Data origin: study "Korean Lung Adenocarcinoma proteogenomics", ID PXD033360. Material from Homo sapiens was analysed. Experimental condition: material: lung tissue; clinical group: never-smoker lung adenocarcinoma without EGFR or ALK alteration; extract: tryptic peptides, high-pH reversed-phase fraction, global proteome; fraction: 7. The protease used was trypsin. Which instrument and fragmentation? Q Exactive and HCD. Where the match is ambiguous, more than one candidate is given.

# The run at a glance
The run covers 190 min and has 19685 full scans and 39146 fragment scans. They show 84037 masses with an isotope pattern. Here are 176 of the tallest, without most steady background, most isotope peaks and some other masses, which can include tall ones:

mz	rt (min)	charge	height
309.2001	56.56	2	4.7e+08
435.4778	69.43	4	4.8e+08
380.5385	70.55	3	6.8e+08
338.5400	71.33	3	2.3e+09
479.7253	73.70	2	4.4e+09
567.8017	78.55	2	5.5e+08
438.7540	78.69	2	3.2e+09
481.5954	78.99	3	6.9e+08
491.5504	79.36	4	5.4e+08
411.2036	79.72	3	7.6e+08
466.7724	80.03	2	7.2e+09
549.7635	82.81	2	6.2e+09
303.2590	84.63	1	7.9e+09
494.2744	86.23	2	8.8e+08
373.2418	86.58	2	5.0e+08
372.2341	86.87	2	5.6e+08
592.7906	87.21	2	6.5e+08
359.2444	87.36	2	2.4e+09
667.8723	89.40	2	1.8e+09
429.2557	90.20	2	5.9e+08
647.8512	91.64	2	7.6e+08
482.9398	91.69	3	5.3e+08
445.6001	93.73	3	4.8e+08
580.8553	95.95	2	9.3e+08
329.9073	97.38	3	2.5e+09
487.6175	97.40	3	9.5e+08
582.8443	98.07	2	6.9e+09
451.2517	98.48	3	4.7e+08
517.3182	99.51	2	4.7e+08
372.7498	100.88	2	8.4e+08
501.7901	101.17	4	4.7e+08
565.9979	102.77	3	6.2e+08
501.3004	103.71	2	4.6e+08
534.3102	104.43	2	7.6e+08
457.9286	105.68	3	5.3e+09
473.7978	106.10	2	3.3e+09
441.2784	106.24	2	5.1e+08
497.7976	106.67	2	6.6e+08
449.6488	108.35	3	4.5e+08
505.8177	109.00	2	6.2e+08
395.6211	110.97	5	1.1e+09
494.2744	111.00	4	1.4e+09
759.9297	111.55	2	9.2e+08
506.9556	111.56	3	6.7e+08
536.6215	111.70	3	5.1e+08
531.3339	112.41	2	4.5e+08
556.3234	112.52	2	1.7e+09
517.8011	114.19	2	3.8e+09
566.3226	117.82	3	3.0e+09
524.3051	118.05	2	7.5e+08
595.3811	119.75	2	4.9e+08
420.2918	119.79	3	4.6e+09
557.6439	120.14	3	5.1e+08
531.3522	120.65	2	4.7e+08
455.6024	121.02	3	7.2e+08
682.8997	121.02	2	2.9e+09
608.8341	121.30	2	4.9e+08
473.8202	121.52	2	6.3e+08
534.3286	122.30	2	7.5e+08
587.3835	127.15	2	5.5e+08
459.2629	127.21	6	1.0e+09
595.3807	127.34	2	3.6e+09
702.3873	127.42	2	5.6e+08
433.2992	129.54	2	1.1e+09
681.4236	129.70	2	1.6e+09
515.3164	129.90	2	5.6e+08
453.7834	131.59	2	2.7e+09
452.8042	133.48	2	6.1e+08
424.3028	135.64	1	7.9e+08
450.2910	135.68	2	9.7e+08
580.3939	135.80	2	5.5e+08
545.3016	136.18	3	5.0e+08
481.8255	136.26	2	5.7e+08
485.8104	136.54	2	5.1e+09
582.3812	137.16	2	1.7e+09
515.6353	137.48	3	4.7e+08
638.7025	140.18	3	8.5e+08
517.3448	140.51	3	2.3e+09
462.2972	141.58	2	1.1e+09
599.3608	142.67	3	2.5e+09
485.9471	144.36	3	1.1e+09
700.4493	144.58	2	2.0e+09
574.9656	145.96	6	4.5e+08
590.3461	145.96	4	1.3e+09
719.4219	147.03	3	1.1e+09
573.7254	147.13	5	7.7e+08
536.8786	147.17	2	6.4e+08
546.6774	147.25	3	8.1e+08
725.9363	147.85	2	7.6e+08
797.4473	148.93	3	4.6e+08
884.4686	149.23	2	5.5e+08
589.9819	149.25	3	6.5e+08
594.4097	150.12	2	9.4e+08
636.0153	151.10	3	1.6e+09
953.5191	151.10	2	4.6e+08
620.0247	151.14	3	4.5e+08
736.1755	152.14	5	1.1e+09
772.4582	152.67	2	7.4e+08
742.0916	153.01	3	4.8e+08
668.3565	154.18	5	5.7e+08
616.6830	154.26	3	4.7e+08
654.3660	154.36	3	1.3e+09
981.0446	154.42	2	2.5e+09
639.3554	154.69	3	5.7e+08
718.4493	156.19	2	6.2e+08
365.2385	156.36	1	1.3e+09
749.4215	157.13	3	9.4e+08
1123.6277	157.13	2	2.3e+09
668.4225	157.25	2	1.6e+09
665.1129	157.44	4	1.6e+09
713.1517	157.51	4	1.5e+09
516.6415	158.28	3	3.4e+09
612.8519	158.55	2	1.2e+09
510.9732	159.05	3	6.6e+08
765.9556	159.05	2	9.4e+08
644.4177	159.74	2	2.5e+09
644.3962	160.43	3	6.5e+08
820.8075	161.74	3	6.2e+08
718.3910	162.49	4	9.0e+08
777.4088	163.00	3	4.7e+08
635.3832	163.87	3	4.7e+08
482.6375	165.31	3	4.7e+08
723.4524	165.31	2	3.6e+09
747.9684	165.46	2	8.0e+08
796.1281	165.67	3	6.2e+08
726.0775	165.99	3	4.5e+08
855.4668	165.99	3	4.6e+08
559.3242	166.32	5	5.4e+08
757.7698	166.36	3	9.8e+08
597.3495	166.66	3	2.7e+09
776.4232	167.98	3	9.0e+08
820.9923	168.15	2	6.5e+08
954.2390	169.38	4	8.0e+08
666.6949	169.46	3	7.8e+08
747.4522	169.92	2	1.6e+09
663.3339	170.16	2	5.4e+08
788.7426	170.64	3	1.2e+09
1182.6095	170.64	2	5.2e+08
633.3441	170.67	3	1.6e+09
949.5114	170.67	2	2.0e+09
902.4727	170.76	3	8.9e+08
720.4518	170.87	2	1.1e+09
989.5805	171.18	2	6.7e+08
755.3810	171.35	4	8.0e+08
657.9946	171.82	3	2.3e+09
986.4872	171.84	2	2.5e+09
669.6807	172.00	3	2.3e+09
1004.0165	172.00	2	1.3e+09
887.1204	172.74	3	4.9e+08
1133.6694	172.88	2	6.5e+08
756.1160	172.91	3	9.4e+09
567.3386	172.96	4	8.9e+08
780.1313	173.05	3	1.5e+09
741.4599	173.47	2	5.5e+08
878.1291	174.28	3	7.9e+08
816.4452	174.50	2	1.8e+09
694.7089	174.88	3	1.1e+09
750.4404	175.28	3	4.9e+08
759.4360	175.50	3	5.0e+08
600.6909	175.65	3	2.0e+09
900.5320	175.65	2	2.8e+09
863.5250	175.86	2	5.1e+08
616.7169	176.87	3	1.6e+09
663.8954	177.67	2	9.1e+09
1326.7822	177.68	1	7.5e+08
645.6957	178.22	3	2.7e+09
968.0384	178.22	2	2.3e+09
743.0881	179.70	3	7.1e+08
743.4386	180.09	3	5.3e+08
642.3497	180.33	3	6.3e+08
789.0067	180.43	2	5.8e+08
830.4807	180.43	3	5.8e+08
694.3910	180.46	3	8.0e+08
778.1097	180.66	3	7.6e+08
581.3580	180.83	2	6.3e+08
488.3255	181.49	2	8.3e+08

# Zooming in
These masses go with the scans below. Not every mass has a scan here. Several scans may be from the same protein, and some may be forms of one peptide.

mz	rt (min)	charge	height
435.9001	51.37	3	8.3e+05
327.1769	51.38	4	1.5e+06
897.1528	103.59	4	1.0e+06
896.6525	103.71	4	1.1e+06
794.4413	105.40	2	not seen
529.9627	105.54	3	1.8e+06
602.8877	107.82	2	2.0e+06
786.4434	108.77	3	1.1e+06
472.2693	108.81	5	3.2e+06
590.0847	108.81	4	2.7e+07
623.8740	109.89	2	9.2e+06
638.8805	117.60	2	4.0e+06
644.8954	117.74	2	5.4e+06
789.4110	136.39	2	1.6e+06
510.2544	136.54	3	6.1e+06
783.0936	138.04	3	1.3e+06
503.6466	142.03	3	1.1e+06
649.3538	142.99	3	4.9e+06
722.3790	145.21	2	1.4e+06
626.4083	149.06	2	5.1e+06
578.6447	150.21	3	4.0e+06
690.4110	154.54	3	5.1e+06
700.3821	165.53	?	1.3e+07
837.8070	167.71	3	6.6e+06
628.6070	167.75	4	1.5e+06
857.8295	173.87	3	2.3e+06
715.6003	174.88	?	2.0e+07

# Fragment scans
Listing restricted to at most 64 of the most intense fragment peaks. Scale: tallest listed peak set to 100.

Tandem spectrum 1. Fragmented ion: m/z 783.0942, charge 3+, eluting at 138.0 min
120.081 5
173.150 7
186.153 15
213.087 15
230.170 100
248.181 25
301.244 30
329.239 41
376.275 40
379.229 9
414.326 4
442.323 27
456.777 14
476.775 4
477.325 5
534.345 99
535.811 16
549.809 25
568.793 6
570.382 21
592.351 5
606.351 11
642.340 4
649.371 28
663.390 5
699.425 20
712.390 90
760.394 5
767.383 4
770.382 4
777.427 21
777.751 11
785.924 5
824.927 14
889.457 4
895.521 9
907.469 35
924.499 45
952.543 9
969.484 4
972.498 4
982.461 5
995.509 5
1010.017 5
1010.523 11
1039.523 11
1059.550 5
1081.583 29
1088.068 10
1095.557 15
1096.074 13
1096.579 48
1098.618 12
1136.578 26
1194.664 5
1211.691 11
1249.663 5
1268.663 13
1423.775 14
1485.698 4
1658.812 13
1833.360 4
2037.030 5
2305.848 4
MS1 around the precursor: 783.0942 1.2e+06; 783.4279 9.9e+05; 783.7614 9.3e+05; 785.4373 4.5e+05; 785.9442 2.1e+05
Plausible peptides:
* (+229.16)-VIQEGRGELPDFQDGTK(+229.16), probability 99%
Interpreted peaks: F immonium (120.081) | int. PD (213.087) | whole tag (230.170) | a(1) (301.244) | b(1) (329.239) | y(1) (376.275) | a(2) (414.326) | b(2) (442.323) | b(6)(2+) (456.777) | b(7)-NH3(2+) (476.775) | y(2) (477.325) | y(3) (534.345) | b(8)(2+) (549.809) | y(8)(2+) (568.793) | b(3) (570.382) | b(9)(2+) (606.351) | y(4) (649.371) | b(4) (699.425) | b(11)(2+) (712.390) | y(5) (777.427) | b(12)(2+) (785.924) | y(13)(2+) (824.927) | y(14)(2+) (889.457) | b(6)-NH3 (895.521) | b(14)(2+) (907.469) | y(6) (924.499) | b(7)-NH3 (952.543) | y(16)(2+) (1010.017) | y(16)(2+) 13C (1010.523) | y(7) (1039.523) | b(8)-NH3 (1081.583) | b(8) (1098.618) | y(8) (1136.578) | b(9)-NH3 (1194.664) | b(9) (1211.691) | y(9) (1249.663) | b(11) (1423.775)

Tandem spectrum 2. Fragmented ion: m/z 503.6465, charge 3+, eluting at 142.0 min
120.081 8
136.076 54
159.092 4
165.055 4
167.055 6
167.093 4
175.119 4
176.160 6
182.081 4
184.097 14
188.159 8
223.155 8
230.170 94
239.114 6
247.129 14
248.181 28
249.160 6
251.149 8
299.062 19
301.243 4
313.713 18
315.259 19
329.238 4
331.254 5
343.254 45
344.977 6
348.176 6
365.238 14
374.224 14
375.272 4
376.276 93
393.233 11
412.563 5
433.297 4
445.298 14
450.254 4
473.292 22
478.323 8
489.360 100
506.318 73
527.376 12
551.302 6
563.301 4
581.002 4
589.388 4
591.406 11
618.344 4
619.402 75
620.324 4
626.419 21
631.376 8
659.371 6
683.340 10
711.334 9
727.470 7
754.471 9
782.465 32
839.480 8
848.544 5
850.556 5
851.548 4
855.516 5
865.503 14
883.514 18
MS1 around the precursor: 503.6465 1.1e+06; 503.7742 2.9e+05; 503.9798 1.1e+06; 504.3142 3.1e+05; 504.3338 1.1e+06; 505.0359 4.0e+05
Plausible peptides:
* (+229.16)-IYLYTHLK(+229.16), probability 99%
Interpreted peaks: Y immonium (136.076) | int. HL-CO (223.155) | whole tag (230.170) | int. TH (239.114) | int. HL (251.149) | y(3)(2+) (313.713) | a(1) (315.259) | b(1) (343.254) | y(1) (376.276) | a(2) (478.323) | y(2) (489.360) | b(2) (506.318) | a(3) (591.406) | b(3) (619.402) | y(3) (626.419) | y(4) (727.470) | a(4) (754.471) | b(4) (782.465) | a(5) (855.516) | b(5)-H2O (865.503) | b(5) (883.514)

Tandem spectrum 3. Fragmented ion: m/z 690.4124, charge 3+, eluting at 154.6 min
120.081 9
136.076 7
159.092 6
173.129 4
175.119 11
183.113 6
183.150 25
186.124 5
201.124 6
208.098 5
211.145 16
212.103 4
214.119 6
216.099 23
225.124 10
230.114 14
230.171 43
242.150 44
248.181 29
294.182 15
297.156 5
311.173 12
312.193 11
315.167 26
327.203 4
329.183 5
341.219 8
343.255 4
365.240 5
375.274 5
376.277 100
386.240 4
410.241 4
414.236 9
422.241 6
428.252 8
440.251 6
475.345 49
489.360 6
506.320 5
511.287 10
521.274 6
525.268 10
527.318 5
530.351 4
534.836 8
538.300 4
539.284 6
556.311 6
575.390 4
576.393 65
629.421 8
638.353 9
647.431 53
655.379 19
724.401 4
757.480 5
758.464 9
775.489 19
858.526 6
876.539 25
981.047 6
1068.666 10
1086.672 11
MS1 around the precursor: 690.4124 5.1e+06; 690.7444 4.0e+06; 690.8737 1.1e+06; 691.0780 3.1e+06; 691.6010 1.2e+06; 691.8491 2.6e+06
Plausible peptides:
* LQVTNVLSQPLTQATVK(+229.16), probability 99%
Interpreted peaks: int. VT-CO (173.129) | int. VT-H2O (183.113) | int. PL-CO (183.150) | int. NV-CO (186.124) | int. VT (201.124) | int. PL (211.145) | int. TQ-H2O (212.103) | int. NV (214.119) | int. TN (216.099) | b(2)-NH3 (225.124) | int. TQ (230.114) | whole tag (230.171) | b(2) (242.150) | int. PLT-H2O (294.182) | int. VTN-H2O (297.156) | int. QVT-H2O (311.173) | int. PLT (312.193) | int. VTN (315.167) | int. NVL (327.203) | int. QVT (329.183) | b(3) (341.219) | y(1) (376.277) | int. VTNV (414.236) | int. TNVL (428.252) | int. QPLT (440.251) | y(2) (475.345) | int. PLTQA (511.287) | y(8)-H2O(2+) (534.836) | b(5)-H2O (538.300) | b(5)-NH3 (539.284) | b(5) (556.311) | y(3) (576.393) | y(4)-H2O (629.421) | b(6)-NH3 (638.353) | y(4) (647.431) | b(6) (655.379) | y(5)-H2O (757.480) | y(5)-NH3 (758.464) | y(5) (775.489) | y(6)-H2O (858.526) | y(6) (876.539) | y(8)-H2O (1068.666) | y(8) (1086.672)

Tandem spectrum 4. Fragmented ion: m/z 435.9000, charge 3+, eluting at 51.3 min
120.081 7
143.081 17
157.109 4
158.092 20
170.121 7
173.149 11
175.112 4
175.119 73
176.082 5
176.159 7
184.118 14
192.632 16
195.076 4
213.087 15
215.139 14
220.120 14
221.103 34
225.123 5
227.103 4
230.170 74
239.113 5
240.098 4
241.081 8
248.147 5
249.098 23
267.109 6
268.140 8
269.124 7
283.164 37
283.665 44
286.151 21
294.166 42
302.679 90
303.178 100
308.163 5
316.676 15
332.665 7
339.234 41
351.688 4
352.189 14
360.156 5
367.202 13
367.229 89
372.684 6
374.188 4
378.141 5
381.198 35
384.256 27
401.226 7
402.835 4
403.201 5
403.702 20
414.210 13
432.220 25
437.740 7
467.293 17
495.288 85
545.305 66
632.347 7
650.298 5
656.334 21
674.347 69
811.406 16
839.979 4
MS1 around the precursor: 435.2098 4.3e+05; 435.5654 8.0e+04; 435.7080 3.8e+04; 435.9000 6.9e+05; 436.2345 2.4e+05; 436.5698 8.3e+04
Plausible peptides:
* (+229.16)-HQHELEQR, probability 99%
Interpreted peaks: y(1)-H2O (157.109) | y(1)-NH3 (158.092) | y(1) (175.119) | b(1)(2+) (184.118) | whole tag (230.170) | int. HE-CO (239.113) | b(2)(2+) (248.147) | int. HE-H2O (249.098) | int. HE (267.109) | y(2)-NH3 (286.151) | y(2) (303.178) | b(3)-NH3(2+) (308.163) | b(3)(2+) (316.676) | a(1) (339.234) | b(1) (367.229) | b(4)-NH3(2+) (372.684) | b(4)(2+) (381.198) | y(3)-H2O (414.210) | y(3) (432.220) | b(5)(2+) (437.740) | a(2) (467.293) | b(2) (495.288) | y(4) (545.305) | b(3) (632.347) | y(5)-H2O (656.334) | y(5) (674.347) | y(6) (811.406)

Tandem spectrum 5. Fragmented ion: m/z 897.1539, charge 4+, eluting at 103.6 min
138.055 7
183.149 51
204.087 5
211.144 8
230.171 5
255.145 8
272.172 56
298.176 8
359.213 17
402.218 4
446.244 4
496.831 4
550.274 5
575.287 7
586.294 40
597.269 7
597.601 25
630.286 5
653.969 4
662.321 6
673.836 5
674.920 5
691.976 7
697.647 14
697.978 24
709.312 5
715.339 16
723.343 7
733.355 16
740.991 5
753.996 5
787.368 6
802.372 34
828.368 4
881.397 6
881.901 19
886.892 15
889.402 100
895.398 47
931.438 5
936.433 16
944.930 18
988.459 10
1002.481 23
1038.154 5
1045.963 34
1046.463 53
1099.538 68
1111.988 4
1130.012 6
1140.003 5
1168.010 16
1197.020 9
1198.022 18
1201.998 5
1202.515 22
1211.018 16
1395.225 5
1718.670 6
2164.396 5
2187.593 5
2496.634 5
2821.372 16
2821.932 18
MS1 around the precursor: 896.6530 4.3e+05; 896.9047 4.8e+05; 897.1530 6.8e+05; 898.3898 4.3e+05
Plausible peptides:
* (+229.16)-ESESALM(+15.99)EDRDESEVSDEGGSPISSEGQEPR isolated at M+2, probability 90%
Interpreted peaks: whole tag (230.171) | y(2)-NH3 (255.145) | y(2) (272.172) | int. SPI (298.176) | b(1) (359.213) | b(2) (446.244) | y(10)(2+) (550.274) | b(3) (575.287) | y(5) (586.294) | b(4) (662.321) | y(6) (715.339) | b(5) (733.355) | y(7) (802.372) | y(8) (889.402) | y(9) (1002.481) | y(10) (1099.538)

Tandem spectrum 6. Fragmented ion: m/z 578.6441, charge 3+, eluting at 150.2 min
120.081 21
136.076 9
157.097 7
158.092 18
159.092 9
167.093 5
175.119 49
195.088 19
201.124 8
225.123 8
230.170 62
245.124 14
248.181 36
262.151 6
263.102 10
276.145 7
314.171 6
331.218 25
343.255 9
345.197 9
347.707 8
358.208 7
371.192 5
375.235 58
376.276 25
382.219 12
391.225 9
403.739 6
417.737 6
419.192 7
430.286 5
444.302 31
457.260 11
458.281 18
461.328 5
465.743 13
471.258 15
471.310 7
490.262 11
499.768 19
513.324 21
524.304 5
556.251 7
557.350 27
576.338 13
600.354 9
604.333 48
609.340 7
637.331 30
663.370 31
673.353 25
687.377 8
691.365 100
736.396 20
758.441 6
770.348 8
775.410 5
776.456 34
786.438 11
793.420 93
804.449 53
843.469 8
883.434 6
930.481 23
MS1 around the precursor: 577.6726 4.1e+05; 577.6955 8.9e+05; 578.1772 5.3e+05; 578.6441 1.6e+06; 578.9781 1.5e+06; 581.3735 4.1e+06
Plausible peptides:
* (+229.16)-TLC(+57.02)SLHGVFDLSR, probability 99%
Interpreted peaks: F immonium (120.081) | int. GV (157.097) | y(1)-NH3 (158.092) | int. HG-CO (167.093) | y(1) (175.119) | int. HG (195.088) | int. SL (201.124) | whole tag (230.170) | y(2)-NH3 (245.124) | y(2) (262.151) | int. FD (263.102) | b(1) (331.218) | y(3)-NH3 (358.208) | y(3) (375.235) | int. GVFD (419.192) | b(2) (444.302) | y(8)(2+) (465.743) | b(6)(2+) (471.258) | y(4) (490.262) | b(7)(2+) (499.768) | a(3) (576.338) | b(3) (604.333) | y(5) (637.331) | a(4) (663.370) | b(4)-H2O (673.353) | b(4) (691.365) | y(6) (736.396) | y(7)-H2O (775.410) | a(5) (776.456) | b(5)-H2O (786.438) | y(7) (793.420) | b(5) (804.449) | y(8) (930.481)

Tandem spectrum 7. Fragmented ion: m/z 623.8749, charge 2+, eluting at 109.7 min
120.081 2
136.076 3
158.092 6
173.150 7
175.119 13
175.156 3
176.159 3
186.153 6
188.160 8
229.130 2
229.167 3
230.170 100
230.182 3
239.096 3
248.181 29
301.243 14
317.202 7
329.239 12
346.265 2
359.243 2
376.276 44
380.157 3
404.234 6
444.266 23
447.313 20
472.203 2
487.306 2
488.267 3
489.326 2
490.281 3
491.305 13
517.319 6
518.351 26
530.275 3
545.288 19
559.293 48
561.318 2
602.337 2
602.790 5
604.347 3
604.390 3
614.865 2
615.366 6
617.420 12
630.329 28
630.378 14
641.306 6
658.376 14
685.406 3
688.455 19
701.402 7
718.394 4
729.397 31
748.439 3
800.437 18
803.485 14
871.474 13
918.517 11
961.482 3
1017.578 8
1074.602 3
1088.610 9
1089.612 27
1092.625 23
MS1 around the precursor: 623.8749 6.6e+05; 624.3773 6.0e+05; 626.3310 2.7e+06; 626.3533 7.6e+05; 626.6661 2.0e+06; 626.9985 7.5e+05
Plausible peptides:
* (+229.16)-VDDAVAAK(+229.16), probability 99%
Interpreted peaks: whole tag (230.170) | a(1) (301.243) | b(1) (329.239) | y(1) (376.276) | b(2) (444.266) | y(2) (447.313) | y(3) (518.351) | b(3) (559.293) | a(4) (602.337) | precursor-H2O(2+) (614.865) | precursor-NH3(2+) (615.366) | y(4) (617.420) | b(4) (630.329) | y(5) (688.455) | a(5) (701.402) | b(5) (729.397) | b(6) (800.437) | y(6) (803.485) | b(7) (871.474) | y(7) (918.517)

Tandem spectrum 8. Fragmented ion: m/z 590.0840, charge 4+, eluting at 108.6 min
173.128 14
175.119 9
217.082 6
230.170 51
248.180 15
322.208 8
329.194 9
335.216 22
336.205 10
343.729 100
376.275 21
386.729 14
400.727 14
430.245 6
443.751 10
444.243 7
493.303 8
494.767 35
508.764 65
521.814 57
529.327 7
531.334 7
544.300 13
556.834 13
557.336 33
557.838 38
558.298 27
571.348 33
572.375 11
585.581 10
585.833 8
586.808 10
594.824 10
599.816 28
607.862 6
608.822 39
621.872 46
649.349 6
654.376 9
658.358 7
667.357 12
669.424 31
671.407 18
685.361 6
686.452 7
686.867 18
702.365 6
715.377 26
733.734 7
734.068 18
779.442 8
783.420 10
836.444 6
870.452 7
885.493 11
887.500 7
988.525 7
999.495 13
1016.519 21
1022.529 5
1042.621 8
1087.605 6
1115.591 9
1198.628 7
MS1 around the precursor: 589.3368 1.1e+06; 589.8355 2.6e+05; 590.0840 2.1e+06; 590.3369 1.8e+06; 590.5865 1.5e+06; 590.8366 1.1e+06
Plausible peptides:
* (+229.16)-VRGEESEVTVGGLEPGRK(+229.16), probability 99%
Interpreted peaks: int. ES (217.082) | whole tag (230.170) | y(4)-NH3(2+) (335.216) | b(4)(2+) (336.205) | y(4)(2+) (343.729) | y(1) (376.275) | b(5)(2+) (400.727) | b(6)(2+) (444.243) | y(7)(2+) (493.303) | b(7)(2+) (508.764) | y(8)(2+) (521.814) | b(8)(2+) (558.298) | y(9)(2+) (571.348) | y(3)-NH3 (572.375) | precursor-H2O(4+) (585.581) | precursor-NH3(4+) (585.833) | b(9)-H2O(2+) (599.816) | b(9)(2+) (608.822) | y(10)(2+) (621.872) | b(10)-H2O(2+) (649.349) | b(4)-NH3 (654.376) | b(10)(2+) (658.358) | y(4)-NH3 (669.424) | b(4) (671.407) | y(4) (686.452) | b(11)(2+) (686.867) | b(12)(2+) (715.377) | y(13)(2+) (779.442) | b(5)-NH3 (783.420) | b(14)(2+) (836.444) | b(6)-NH3 (870.452) | a(7) (988.525) | b(7)-NH3 (999.495) | b(7) (1016.519) | y(8) (1042.621) | b(8) (1115.591) | b(9)-H2O (1198.628)

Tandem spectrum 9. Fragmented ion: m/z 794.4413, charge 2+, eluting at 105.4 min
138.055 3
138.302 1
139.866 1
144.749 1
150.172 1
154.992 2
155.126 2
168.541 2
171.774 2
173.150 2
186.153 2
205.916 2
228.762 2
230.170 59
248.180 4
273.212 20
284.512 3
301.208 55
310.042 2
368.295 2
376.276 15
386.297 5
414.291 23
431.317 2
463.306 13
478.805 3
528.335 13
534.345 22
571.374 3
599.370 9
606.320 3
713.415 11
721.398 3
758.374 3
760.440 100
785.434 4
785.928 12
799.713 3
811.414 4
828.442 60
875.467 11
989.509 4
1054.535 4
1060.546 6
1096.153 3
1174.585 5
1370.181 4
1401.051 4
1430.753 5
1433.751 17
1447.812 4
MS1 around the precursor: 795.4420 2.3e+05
Plausible peptides:
* (+229.16)-AINANDPEASK(+229.16), probability 99%
Interpreted peaks: whole tag (230.170) | a(1) (273.212) | b(1) (301.208) | y(1) (376.276) | a(2) (386.297) | b(2) (414.291) | y(2) (463.306) | b(3) (528.335) | y(3) (534.345) | a(4) (571.374) | b(4) (599.370) | b(5) (713.415) | y(5) (760.440) | precursor-H2O(2+) (785.434) | precursor-NH3(2+) (785.928) | b(6)-NH3 (811.414) | b(6) (828.442) | y(6) (875.467) | y(7) (989.509) | b(8) (1054.535) | y(8) (1060.546) | y(9) (1174.585)

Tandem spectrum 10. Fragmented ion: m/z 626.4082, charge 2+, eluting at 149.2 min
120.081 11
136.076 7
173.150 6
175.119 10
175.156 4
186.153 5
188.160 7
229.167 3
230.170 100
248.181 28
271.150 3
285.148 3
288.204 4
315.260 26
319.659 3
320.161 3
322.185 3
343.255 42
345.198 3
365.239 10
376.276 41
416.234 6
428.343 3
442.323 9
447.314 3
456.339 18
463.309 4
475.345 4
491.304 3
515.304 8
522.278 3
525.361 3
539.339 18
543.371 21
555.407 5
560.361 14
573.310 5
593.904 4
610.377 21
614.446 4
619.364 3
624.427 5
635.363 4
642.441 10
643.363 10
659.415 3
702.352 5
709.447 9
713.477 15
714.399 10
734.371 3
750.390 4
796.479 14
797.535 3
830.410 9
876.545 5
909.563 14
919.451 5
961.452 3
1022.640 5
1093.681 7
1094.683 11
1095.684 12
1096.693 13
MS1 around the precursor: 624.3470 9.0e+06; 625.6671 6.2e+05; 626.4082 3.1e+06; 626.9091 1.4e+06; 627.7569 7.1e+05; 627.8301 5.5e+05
Plausible peptides:
* (+229.16)-LLSLGYK(+229.16), probability 30%
* (+229.16)-LLSLYGK(+229.16), probability 5%
These differ by one swap of neighbours.
Interpreted peaks (first sequence): Y immonium (136.076) | whole tag (230.170) | a(1) (315.260) | b(1) (343.255) | y(1) (376.276) | a(2) (428.343) | b(2) (456.339) | b(3)-H2O (525.361) | y(2) (539.339) | b(3) (543.371) | y(4) (709.447) | b(5) (713.477) | y(5) (796.479) | b(6) (876.545) | y(6) (909.563)

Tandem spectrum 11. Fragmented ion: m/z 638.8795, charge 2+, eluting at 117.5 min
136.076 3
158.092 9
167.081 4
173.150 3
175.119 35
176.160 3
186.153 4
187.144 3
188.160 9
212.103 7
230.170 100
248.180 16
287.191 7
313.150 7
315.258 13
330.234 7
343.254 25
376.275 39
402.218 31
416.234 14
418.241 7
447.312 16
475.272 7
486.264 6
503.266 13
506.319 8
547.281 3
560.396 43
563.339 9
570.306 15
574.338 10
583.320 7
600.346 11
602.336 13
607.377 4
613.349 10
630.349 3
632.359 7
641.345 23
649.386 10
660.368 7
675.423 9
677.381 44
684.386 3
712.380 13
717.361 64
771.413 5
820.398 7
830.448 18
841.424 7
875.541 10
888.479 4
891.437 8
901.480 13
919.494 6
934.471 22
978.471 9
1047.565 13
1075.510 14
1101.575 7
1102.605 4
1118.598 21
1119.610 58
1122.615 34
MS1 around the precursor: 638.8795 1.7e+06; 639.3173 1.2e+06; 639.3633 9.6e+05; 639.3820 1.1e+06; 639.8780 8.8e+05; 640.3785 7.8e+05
Plausible peptides:
* (+229.16)-GDTVDLAK(+229.16), probability 99%
Interpreted peaks: whole tag (230.170) | b(1) (287.191) | y(1) (376.275) | b(2) (402.218) | y(2) (447.312) | a(3) (475.272) | b(3) (503.266) | y(3) (560.396) | a(4) (574.338) | b(4) (602.336) | y(4) (675.423) | b(5) (717.361) | b(6) (830.448) | y(6) (875.541) | b(7) (901.480)
Likely also present: (+229.16)-GEPGAAEPSAC(+57.02)LEAATR, 3+, precursor 639.32. Ions: y(1) (175.119) | b(2) (416.234) | y(4) (418.241) | y(5) (547.281) | b(4) (570.306) | b(5) (641.345) | y(6) (660.368) | b(6) (712.380) | y(7) (820.398) | b(7) (841.424) | y(8) (891.437) | y(9) (978.471)

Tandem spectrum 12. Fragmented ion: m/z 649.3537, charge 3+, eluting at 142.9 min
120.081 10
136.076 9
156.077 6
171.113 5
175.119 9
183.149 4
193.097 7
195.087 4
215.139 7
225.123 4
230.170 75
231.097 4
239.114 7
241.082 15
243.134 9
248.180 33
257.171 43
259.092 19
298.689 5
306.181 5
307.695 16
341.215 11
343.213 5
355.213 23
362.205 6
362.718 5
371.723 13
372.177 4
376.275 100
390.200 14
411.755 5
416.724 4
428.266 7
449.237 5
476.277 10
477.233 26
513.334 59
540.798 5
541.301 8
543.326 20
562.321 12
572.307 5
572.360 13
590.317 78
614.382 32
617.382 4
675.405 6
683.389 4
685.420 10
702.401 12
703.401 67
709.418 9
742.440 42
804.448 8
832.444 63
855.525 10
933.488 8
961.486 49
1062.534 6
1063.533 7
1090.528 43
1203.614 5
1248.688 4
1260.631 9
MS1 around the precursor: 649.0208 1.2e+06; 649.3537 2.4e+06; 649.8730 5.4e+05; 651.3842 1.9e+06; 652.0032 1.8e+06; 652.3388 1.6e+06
Plausible peptides: not identified

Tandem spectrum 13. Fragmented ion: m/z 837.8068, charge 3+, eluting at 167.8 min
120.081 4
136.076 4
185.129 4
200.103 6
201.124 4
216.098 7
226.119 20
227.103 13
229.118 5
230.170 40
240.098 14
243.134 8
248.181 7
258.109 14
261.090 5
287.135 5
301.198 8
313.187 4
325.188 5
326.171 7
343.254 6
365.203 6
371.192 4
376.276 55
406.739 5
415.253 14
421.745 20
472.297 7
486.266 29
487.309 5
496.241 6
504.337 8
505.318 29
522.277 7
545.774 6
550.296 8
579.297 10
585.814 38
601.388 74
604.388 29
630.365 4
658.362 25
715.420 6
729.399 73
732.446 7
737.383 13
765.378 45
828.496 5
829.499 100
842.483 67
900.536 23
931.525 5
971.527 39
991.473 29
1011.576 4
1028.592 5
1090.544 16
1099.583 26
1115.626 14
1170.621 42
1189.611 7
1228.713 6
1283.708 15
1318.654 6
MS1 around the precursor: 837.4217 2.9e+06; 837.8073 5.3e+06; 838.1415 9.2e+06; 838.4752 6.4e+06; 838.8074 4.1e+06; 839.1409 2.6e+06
Plausible peptides:
* (+229.16)-LEGEALEQAIISQAPQVEK(+229.16), probability 99%
Interpreted peaks: int. AL (185.129) | int. QA (200.103) | int. IS (201.124) | int. SQ (216.098) | int. PQ (226.119) | int. VE (229.118) | whole tag (230.170) | int. EQ-H2O (240.098) | int. LE (243.134) | int. EQ (258.109) | int. SQA (287.135) | int. QAI (313.187) | int. PQV (325.188) | b(1) (343.254) | int. LEQ (371.192) | y(1) (376.276) | y(5)-NH3(2+) (406.739) | y(5)(2+) (415.253) | b(2) (472.297) | y(2)-H2O (487.309) | y(2) (505.318) | y(3) (604.388) | a(4) (630.365) | b(4) (658.362) | y(4)-NH3 (715.420) | b(5) (729.399) | y(4) (732.446) | y(5) (829.499) | b(6) (842.483) | y(6) (900.536) | b(7) (971.527) | y(7)-NH3 (1011.576) | y(7) (1028.592) | b(8) (1099.583) | y(8) (1115.626) | b(9) (1170.621) | y(9) (1228.713) | b(10) (1283.708)
Likely also present: (+229.16)-YEGWPEVVEMEGC(+57.02)IPQK(+229.16), 3+, precursor 837.09. Ions: y(2) (504.337) | b(2) (522.277) | b(3) (579.297) | y(3) (601.388) | b(4) (765.378) | y(6) (931.525) | b(6) (991.473) | b(7) (1090.544) | b(8) (1189.611) | b(9) (1318.654)

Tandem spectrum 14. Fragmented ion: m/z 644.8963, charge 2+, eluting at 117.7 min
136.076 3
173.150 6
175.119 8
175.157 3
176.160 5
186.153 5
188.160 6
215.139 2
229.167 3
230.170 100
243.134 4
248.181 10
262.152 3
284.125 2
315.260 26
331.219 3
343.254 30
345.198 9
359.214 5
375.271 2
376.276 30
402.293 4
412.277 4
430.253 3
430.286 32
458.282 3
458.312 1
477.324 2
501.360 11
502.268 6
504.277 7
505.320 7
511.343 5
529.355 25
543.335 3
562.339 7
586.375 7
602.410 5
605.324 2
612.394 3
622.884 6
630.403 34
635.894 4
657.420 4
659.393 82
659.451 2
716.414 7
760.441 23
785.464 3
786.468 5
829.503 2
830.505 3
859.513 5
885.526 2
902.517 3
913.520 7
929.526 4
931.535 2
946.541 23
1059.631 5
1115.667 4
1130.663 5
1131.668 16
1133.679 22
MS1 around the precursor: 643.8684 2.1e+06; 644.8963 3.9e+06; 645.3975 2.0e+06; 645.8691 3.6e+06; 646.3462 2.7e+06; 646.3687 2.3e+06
Plausible peptides:
* (+229.16)-ISVTPGEK(+229.16), probability 50%
* (+229.16)-LSVTPGEK(+229.16), probability 50%
Mass alone cannot separate the I and L versions.
Interpreted peaks (first sequence): whole tag (230.170) | int. PGE (284.125) | a(1) (315.260) | b(1) (343.254) | y(1) (376.276) | a(2) (402.293) | b(2)-H2O (412.277) | y(6)(2+) (430.253) | b(2) (430.286) | a(3) (501.360) | y(2) (505.320) | b(3)-H2O (511.343) | b(3) (529.355) | y(3) (562.339) | a(4) (602.410) | b(4)-H2O (612.394) | b(4) (630.403) | precursor-H2O(2+) (635.894) | y(4) (659.393) | y(5) (760.441) | y(6) (859.513) | a(7) (885.526) | b(7) (913.520) | y(7) (946.541)

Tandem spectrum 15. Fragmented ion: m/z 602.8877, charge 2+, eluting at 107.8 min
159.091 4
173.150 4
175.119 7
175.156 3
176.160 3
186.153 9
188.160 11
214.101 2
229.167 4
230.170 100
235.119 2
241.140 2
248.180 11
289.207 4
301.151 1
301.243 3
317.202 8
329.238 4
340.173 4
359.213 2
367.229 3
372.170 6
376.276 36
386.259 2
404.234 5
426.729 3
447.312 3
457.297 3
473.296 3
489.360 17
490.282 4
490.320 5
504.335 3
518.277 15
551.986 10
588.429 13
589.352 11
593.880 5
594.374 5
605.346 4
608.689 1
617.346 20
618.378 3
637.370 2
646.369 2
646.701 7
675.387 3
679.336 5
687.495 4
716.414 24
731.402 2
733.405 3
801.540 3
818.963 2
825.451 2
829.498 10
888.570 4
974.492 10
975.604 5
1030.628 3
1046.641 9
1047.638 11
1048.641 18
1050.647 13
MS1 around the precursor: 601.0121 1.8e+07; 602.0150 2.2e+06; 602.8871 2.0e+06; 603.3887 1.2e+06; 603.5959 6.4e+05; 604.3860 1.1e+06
Plausible peptides:
* (+229.16)-SSNVVLK(+229.16), probability 80%
* (+229.16)-SSNVVIK(+229.16), probability 20%
Mass alone cannot separate the I and L versions.
Interpreted peaks (first sequence): whole tag (230.170) | a(1) (289.207) | int. SNV (301.151) | b(1) (317.202) | y(1) (376.276) | b(2) (404.234) | y(2) (489.360) | a(3) (490.282) | b(3) (518.277) | y(3) (588.429) | a(4) (589.352) | precursor-H2O(2+) (593.880) | precursor-NH3(2+) (594.374) | b(4) (617.346) | y(4) (687.495) | b(5) (716.414) | y(5) (801.540) | b(6) (829.498) | y(6) (888.570)

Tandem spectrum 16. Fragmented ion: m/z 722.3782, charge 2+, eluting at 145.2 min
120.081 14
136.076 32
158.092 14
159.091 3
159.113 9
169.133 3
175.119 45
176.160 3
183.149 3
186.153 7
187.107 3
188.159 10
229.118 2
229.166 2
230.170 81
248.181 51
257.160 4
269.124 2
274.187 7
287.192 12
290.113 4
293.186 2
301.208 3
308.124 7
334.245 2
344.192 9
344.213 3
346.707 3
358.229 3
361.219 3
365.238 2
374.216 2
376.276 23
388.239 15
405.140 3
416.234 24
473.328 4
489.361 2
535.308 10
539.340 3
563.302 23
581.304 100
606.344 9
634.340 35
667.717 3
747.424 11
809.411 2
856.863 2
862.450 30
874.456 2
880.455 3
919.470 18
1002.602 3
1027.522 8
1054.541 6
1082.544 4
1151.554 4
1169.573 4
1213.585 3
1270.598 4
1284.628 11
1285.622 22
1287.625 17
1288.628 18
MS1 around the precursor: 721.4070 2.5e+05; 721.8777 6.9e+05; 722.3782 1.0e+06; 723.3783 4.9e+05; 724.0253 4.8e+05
Plausible peptides:
* (+229.16)-GEFAIDGYSVR isolated at M+1, probability 99%
Interpreted peaks: F immonium (120.081) | Y immonium (136.076) | y(1)-NH3 (158.092) | int. SV-CO (159.113) | y(1) (175.119) | int. SV (187.107) | int. ID (229.118) | whole tag (230.170) | y(2)-NH3 (257.160) | y(2) (274.187) | b(1) (287.192) | int. GYS-H2O (290.113) | int. GYS (308.124) | y(3)-NH3 (344.192) | y(3) (361.219) | a(2) (388.239) | b(2) (416.234) | a(3) (535.308) | b(3) (563.302) | y(5) (581.304) | a(4) (606.344) | b(4) (634.340) | b(5) (747.424) | y(7) (809.411) | b(6) (862.450) | y(8) (880.455) | b(7) (919.470) | y(9) (1027.522) | a(8) (1054.541) | b(8) (1082.544) | b(9)-H2O (1151.554) | b(9) (1169.573)

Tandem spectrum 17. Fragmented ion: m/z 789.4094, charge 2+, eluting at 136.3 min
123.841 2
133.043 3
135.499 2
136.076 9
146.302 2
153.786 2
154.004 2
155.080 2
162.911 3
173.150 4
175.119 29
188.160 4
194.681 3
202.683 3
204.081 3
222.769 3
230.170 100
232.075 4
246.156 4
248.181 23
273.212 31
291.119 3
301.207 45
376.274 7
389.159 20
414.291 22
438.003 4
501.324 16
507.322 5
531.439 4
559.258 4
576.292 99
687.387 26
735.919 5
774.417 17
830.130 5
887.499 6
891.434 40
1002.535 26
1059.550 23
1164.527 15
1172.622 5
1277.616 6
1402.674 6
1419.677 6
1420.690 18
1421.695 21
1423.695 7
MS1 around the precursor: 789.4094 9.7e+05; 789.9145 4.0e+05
Plausible peptides:
* (+229.16)-AISADSIDGIC(+57.02)AR, probability 99%
Interpreted peaks: C(cam) immonium (133.043) | y(1) (175.119) | int. C(+57.02)A-CO (204.081) | whole tag (230.170) | int. C(+57.02)A (232.075) | y(2) (246.156) | a(1) (273.212) | b(1) (301.207) | y(3)-NH3 (389.159) | b(2) (414.291) | b(3) (501.324) | y(5) (576.292) | b(5) (687.387) | b(6) (774.417) | b(7) (887.499) | y(8) (891.434) | b(8) (1002.535) | b(9) (1059.550) | y(11) (1164.527) | y(12) (1277.616)

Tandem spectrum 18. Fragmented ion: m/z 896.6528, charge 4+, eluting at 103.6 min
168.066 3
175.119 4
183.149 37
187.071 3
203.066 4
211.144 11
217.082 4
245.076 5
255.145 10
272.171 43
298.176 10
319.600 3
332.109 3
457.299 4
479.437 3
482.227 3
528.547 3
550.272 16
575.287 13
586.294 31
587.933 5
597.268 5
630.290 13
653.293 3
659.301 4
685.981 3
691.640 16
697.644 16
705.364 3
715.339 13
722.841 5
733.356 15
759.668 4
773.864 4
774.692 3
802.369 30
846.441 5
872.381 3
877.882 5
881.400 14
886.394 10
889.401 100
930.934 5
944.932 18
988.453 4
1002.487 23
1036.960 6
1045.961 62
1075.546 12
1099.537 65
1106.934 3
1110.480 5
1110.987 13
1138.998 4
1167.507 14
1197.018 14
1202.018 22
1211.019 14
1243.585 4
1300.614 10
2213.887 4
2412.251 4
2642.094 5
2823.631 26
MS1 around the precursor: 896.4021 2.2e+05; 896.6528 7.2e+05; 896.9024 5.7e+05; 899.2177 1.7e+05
Plausible peptides:
* (+229.16)-ESESALM(+15.99)EDRDESEVSDEGGSPISSEGQEPR, probability 90%
Interpreted peaks: y(1) (175.119) | int. PI-CO (183.149) | int. EG (187.071) | int. SD (203.066) | int. PI (211.144) | int. SE (217.082) | int. ED (245.076) | y(2)-NH3 (255.145) | y(2) (272.171) | int. SPI (298.176) | int. DES (332.109) | y(10)(2+) (550.272) | b(3) (575.287) | y(5) (586.294) | a(5) (705.364) | y(6) (715.339) | b(5) (733.356) | y(7) (802.369) | b(6) (846.441) | y(8)-NH3 (872.381) | y(8) (889.401) | y(9) (1002.487) | y(10) (1099.537) | y(12) (1243.585) | y(13) (1300.614)

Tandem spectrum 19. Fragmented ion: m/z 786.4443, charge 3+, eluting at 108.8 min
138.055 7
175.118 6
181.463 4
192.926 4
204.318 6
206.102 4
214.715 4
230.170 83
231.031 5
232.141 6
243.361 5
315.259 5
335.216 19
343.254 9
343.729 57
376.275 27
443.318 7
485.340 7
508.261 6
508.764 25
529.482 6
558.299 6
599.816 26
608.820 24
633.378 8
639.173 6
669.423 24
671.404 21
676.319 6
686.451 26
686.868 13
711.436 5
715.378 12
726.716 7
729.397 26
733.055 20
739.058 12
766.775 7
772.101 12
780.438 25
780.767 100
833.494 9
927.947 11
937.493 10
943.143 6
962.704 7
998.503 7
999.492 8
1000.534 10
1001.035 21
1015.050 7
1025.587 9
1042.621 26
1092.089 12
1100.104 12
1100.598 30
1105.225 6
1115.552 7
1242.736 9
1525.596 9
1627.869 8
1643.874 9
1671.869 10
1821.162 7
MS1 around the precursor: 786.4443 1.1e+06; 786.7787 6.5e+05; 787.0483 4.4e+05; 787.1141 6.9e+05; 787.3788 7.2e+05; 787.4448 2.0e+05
The same neutral mass as scan 8, at another charge and at about the same time. Shared peaks include that scan's b(8)(2+), b(9)(2+), b(11)(2+), b(12)(2+), y(1), y(4), y(4)(2+) and y(8).
Plausible peptides:
* (+229.16)-VRGEESEVTVGGLEPGRK(+229.16), probability 99%
Interpreted peaks: whole tag (230.170) | y(4)-NH3(2+) (335.216) | y(4)(2+) (343.729) | y(1) (376.275) | b(2) (485.340) | b(7)(2+) (508.764) | b(8)(2+) (558.299) | b(9)-H2O(2+) (599.816) | b(9)(2+) (608.820) | y(4)-NH3 (669.423) | b(4) (671.404) | y(4) (686.451) | b(11)(2+) (686.868) | b(12)(2+) (715.378) | precursor-H2O(3+) (780.438) | precursor-NH3(3+) (780.767) | b(7)-H2O (998.503) | b(7)-NH3 (999.492) | y(17)(2+) (1015.050) | y(8)-NH3 (1025.587) | y(8) (1042.621) | y(10) (1242.736) | a(14) (1643.874) | b(14) (1671.869)

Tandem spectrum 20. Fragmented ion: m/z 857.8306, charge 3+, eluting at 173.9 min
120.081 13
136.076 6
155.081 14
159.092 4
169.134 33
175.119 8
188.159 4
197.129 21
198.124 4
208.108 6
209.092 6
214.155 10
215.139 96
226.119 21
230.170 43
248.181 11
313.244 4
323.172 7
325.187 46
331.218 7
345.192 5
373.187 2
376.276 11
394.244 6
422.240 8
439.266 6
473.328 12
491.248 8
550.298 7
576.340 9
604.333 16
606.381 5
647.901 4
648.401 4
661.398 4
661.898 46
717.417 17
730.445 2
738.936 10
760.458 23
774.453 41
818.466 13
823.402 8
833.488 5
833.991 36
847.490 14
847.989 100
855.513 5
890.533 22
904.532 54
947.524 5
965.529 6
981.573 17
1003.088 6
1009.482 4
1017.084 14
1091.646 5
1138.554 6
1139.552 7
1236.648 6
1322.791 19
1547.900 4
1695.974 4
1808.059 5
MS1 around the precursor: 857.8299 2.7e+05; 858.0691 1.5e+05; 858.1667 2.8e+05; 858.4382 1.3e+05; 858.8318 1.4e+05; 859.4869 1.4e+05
Plausible peptides:
* (+229.16)-TC(+57.02)LITFK(+229.16)PGAFIPGAPVQPV, probability 99%
Interpreted peaks: F immonium (120.081) | int. PG (155.081) | y(2)-H2O (197.129) | int. QP-CO (198.124) | y(2) (215.139) | int. QP (226.119) | whole tag (230.170) | int. PGAP (323.172) | y(3)-H2O (325.187) | b(1) (331.218) | int. PGAF (373.187) | int. PVQP (422.240) | b(2) (491.248) | int. PGAPVQ (550.298) | a(3) (576.340) | b(3) (604.333) | int. TFK(+229.16) (606.381) | b(7)(2+) (661.898) | b(4) (717.417) | b(9)(2+) (738.936) | b(10)(2+) (774.453) | b(5) (818.466) | b(11)(2+) (847.989) | b(12)(2+) (904.532) | b(6)-H2O (947.524) | b(6) (965.529) | b(14)(2+) (981.573) | b(15)(2+) (1017.084) | b(7) (1322.791) | b(10) (1547.900) | b(12) (1808.059)

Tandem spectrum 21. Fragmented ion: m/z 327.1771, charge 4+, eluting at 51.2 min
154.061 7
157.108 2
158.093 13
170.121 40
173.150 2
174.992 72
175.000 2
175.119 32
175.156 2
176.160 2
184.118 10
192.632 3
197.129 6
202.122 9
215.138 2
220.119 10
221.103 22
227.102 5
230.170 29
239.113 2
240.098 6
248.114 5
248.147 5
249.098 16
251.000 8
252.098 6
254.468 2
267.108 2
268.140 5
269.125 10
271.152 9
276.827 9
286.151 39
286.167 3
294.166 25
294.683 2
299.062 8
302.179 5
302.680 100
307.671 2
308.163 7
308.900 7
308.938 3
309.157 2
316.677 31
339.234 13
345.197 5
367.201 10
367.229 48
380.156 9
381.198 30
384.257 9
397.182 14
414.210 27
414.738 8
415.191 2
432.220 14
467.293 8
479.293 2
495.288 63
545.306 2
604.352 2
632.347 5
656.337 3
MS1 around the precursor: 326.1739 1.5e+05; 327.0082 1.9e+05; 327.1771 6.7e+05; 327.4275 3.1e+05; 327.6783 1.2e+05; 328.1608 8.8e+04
Same neutral mass as scan 4, in a different charge state and at about the same time. The peaks in common include scan 4's b(2), b(2)(2+), b(3), b(3)(2+), b(4)(2+), y(1), y(3) and y(4).
Plausible peptides:
* (+229.16)-HQHELEQR, probability 99%
Interpreted peaks: y(1)-H2O (157.108) | y(1)-NH3 (158.093) | y(1) (175.119) | b(1)(2+) (184.118) | whole tag (230.170) | int. HE-CO (239.113) | b(2)(2+) (248.147) | int. HE-H2O (249.098) | b(4)(3+) (254.468) | int. HE (267.108) | y(2)-NH3 (286.151) | b(3)-H2O(2+) (307.671) | b(3)-NH3(2+) (308.163) | b(3)(2+) (316.677) | a(1) (339.234) | b(1) (367.229) | b(4)(2+) (381.198) | y(3)-H2O (414.210) | y(3)-NH3 (415.191) | y(3) (432.220) | a(2) (467.293) | b(2) (495.288) | y(4) (545.306) | a(3) (604.352) | b(3) (632.347) | y(5)-H2O (656.337)

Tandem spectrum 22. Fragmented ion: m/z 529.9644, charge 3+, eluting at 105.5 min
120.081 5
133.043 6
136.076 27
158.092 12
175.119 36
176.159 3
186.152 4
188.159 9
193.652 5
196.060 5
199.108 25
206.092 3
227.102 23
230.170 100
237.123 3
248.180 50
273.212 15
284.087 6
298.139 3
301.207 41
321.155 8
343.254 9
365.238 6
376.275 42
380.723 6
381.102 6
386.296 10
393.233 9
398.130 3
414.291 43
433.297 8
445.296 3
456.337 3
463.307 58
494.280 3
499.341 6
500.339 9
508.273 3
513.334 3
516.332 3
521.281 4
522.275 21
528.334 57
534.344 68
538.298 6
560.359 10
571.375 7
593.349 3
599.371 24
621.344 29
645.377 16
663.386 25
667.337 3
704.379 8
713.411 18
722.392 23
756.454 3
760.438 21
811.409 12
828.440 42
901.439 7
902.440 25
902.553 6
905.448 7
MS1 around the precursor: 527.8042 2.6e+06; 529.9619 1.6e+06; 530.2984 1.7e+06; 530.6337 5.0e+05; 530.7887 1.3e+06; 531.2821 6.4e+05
The same neutral mass as scan 9, in a different charge state and at about the same time. Shared peaks include scan 9's b(3), b(4), b(5), b(6), y(1), y(2), y(3) and y(5).
Plausible peptides:
* (+229.16)-AINANDPEASK(+229.16), probability 99%
Interpreted peaks: int. PE-CO (199.108) | int. PE (227.102) | whole tag (230.170) | a(1) (273.212) | int. PEA (298.139) | b(1) (301.207) | y(1) (376.275) | y(5)(2+) (380.723) | a(2) (386.296) | b(2) (414.291) | y(2)-H2O (445.296) | y(2) (463.307) | a(3) (500.339) | y(3)-H2O (516.332) | b(3) (528.334) | y(3) (534.344) | a(4) (571.375) | b(4) (599.371) | y(4)-H2O (645.377) | y(4) (663.386) | b(5) (713.411) | y(5) (760.438) | b(6)-NH3 (811.409) | b(6) (828.440)

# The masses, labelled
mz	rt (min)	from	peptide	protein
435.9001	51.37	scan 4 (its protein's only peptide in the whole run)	(+229.16)-HQHELEQR	CCDC186 (rests on one peptide)
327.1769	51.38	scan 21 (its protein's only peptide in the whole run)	(+229.16)-HQHELEQR	CCDC186 (rests on one peptide)
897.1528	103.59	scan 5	(+229.16)-ESESALM(+15.99)EDRDESEVSDEGGSPISSEGQEPR isolated at M+2	GAK
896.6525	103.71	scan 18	(+229.16)-ESESALM(+15.99)EDRDESEVSDEGGSPISSEGQEPR	GAK
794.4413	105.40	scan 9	(+229.16)-AINANDPEASK(+229.16)	PPA2
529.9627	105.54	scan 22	(+229.16)-AINANDPEASK(+229.16)	PPA2
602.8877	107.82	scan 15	(+229.16)-SSNVVLK(+229.16) (I or L uncertain)	PBK (or a close relative)
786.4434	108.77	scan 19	(+229.16)-VRGEESEVTVGGLEPGRK(+229.16)	TNXB
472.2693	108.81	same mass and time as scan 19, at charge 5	(+229.16)-VRGEESEVTVGGLEPGRK(+229.16)	TNXB
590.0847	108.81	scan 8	(+229.16)-VRGEESEVTVGGLEPGRK(+229.16)	TNXB
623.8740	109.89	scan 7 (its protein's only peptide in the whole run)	(+229.16)-VDDAVAAK(+229.16)	TMEM141 (rests on one peptide)
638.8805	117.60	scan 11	(+229.16)-GDTVDLAK(+229.16)	NAGLU
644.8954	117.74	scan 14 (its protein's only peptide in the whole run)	(+229.16)-ISVTPGEK(+229.16) (I or L uncertain)	TLL2 (or a close relative) (rests on one peptide)
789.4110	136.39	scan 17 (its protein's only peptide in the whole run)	(+229.16)-AISADSIDGIC(+57.02)AR	DCUN1D3 (rests on one peptide)
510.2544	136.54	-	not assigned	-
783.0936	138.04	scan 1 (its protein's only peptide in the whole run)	(+229.16)-VIQEGRGELPDFQDGTK(+229.16)	AIP (rests on one peptide)
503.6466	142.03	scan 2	(+229.16)-IYLYTHLK(+229.16)	KIAA0513
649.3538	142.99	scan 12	not assigned	-
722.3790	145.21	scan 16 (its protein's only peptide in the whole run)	(+229.16)-GEFAIDGYSVR isolated at M+1	SKAP2 (rests on one peptide)
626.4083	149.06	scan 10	(+229.16)-LLSLGYK(+229.16) (only a guess)	-
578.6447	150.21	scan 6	(+229.16)-TLC(+57.02)SLHGVFDLSR	TNXB
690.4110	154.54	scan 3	LQVTNVLSQPLTQATVK(+229.16)	RPN2
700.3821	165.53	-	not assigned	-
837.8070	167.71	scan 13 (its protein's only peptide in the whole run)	(+229.16)-LEGEALEQAIISQAPQVEK(+229.16)	ZAP70 (rests on one peptide)
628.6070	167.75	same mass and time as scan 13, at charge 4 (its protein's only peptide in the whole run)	(+229.16)-LEGEALEQAIISQAPQVEK(+229.16)	ZAP70 (rests on one peptide)
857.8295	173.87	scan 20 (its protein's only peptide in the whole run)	(+229.16)-TC(+57.02)LITFK(+229.16)PGAFIPGAPVQPV	LPCAT1 (rests on one peptide)
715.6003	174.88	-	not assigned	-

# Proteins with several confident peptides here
- Scans 6, 8 and 19: 2 peptides of Tenascin-X (TNXB, P22105). These scans cover residues 141-153 and 2782-2799 of its 4244 residues.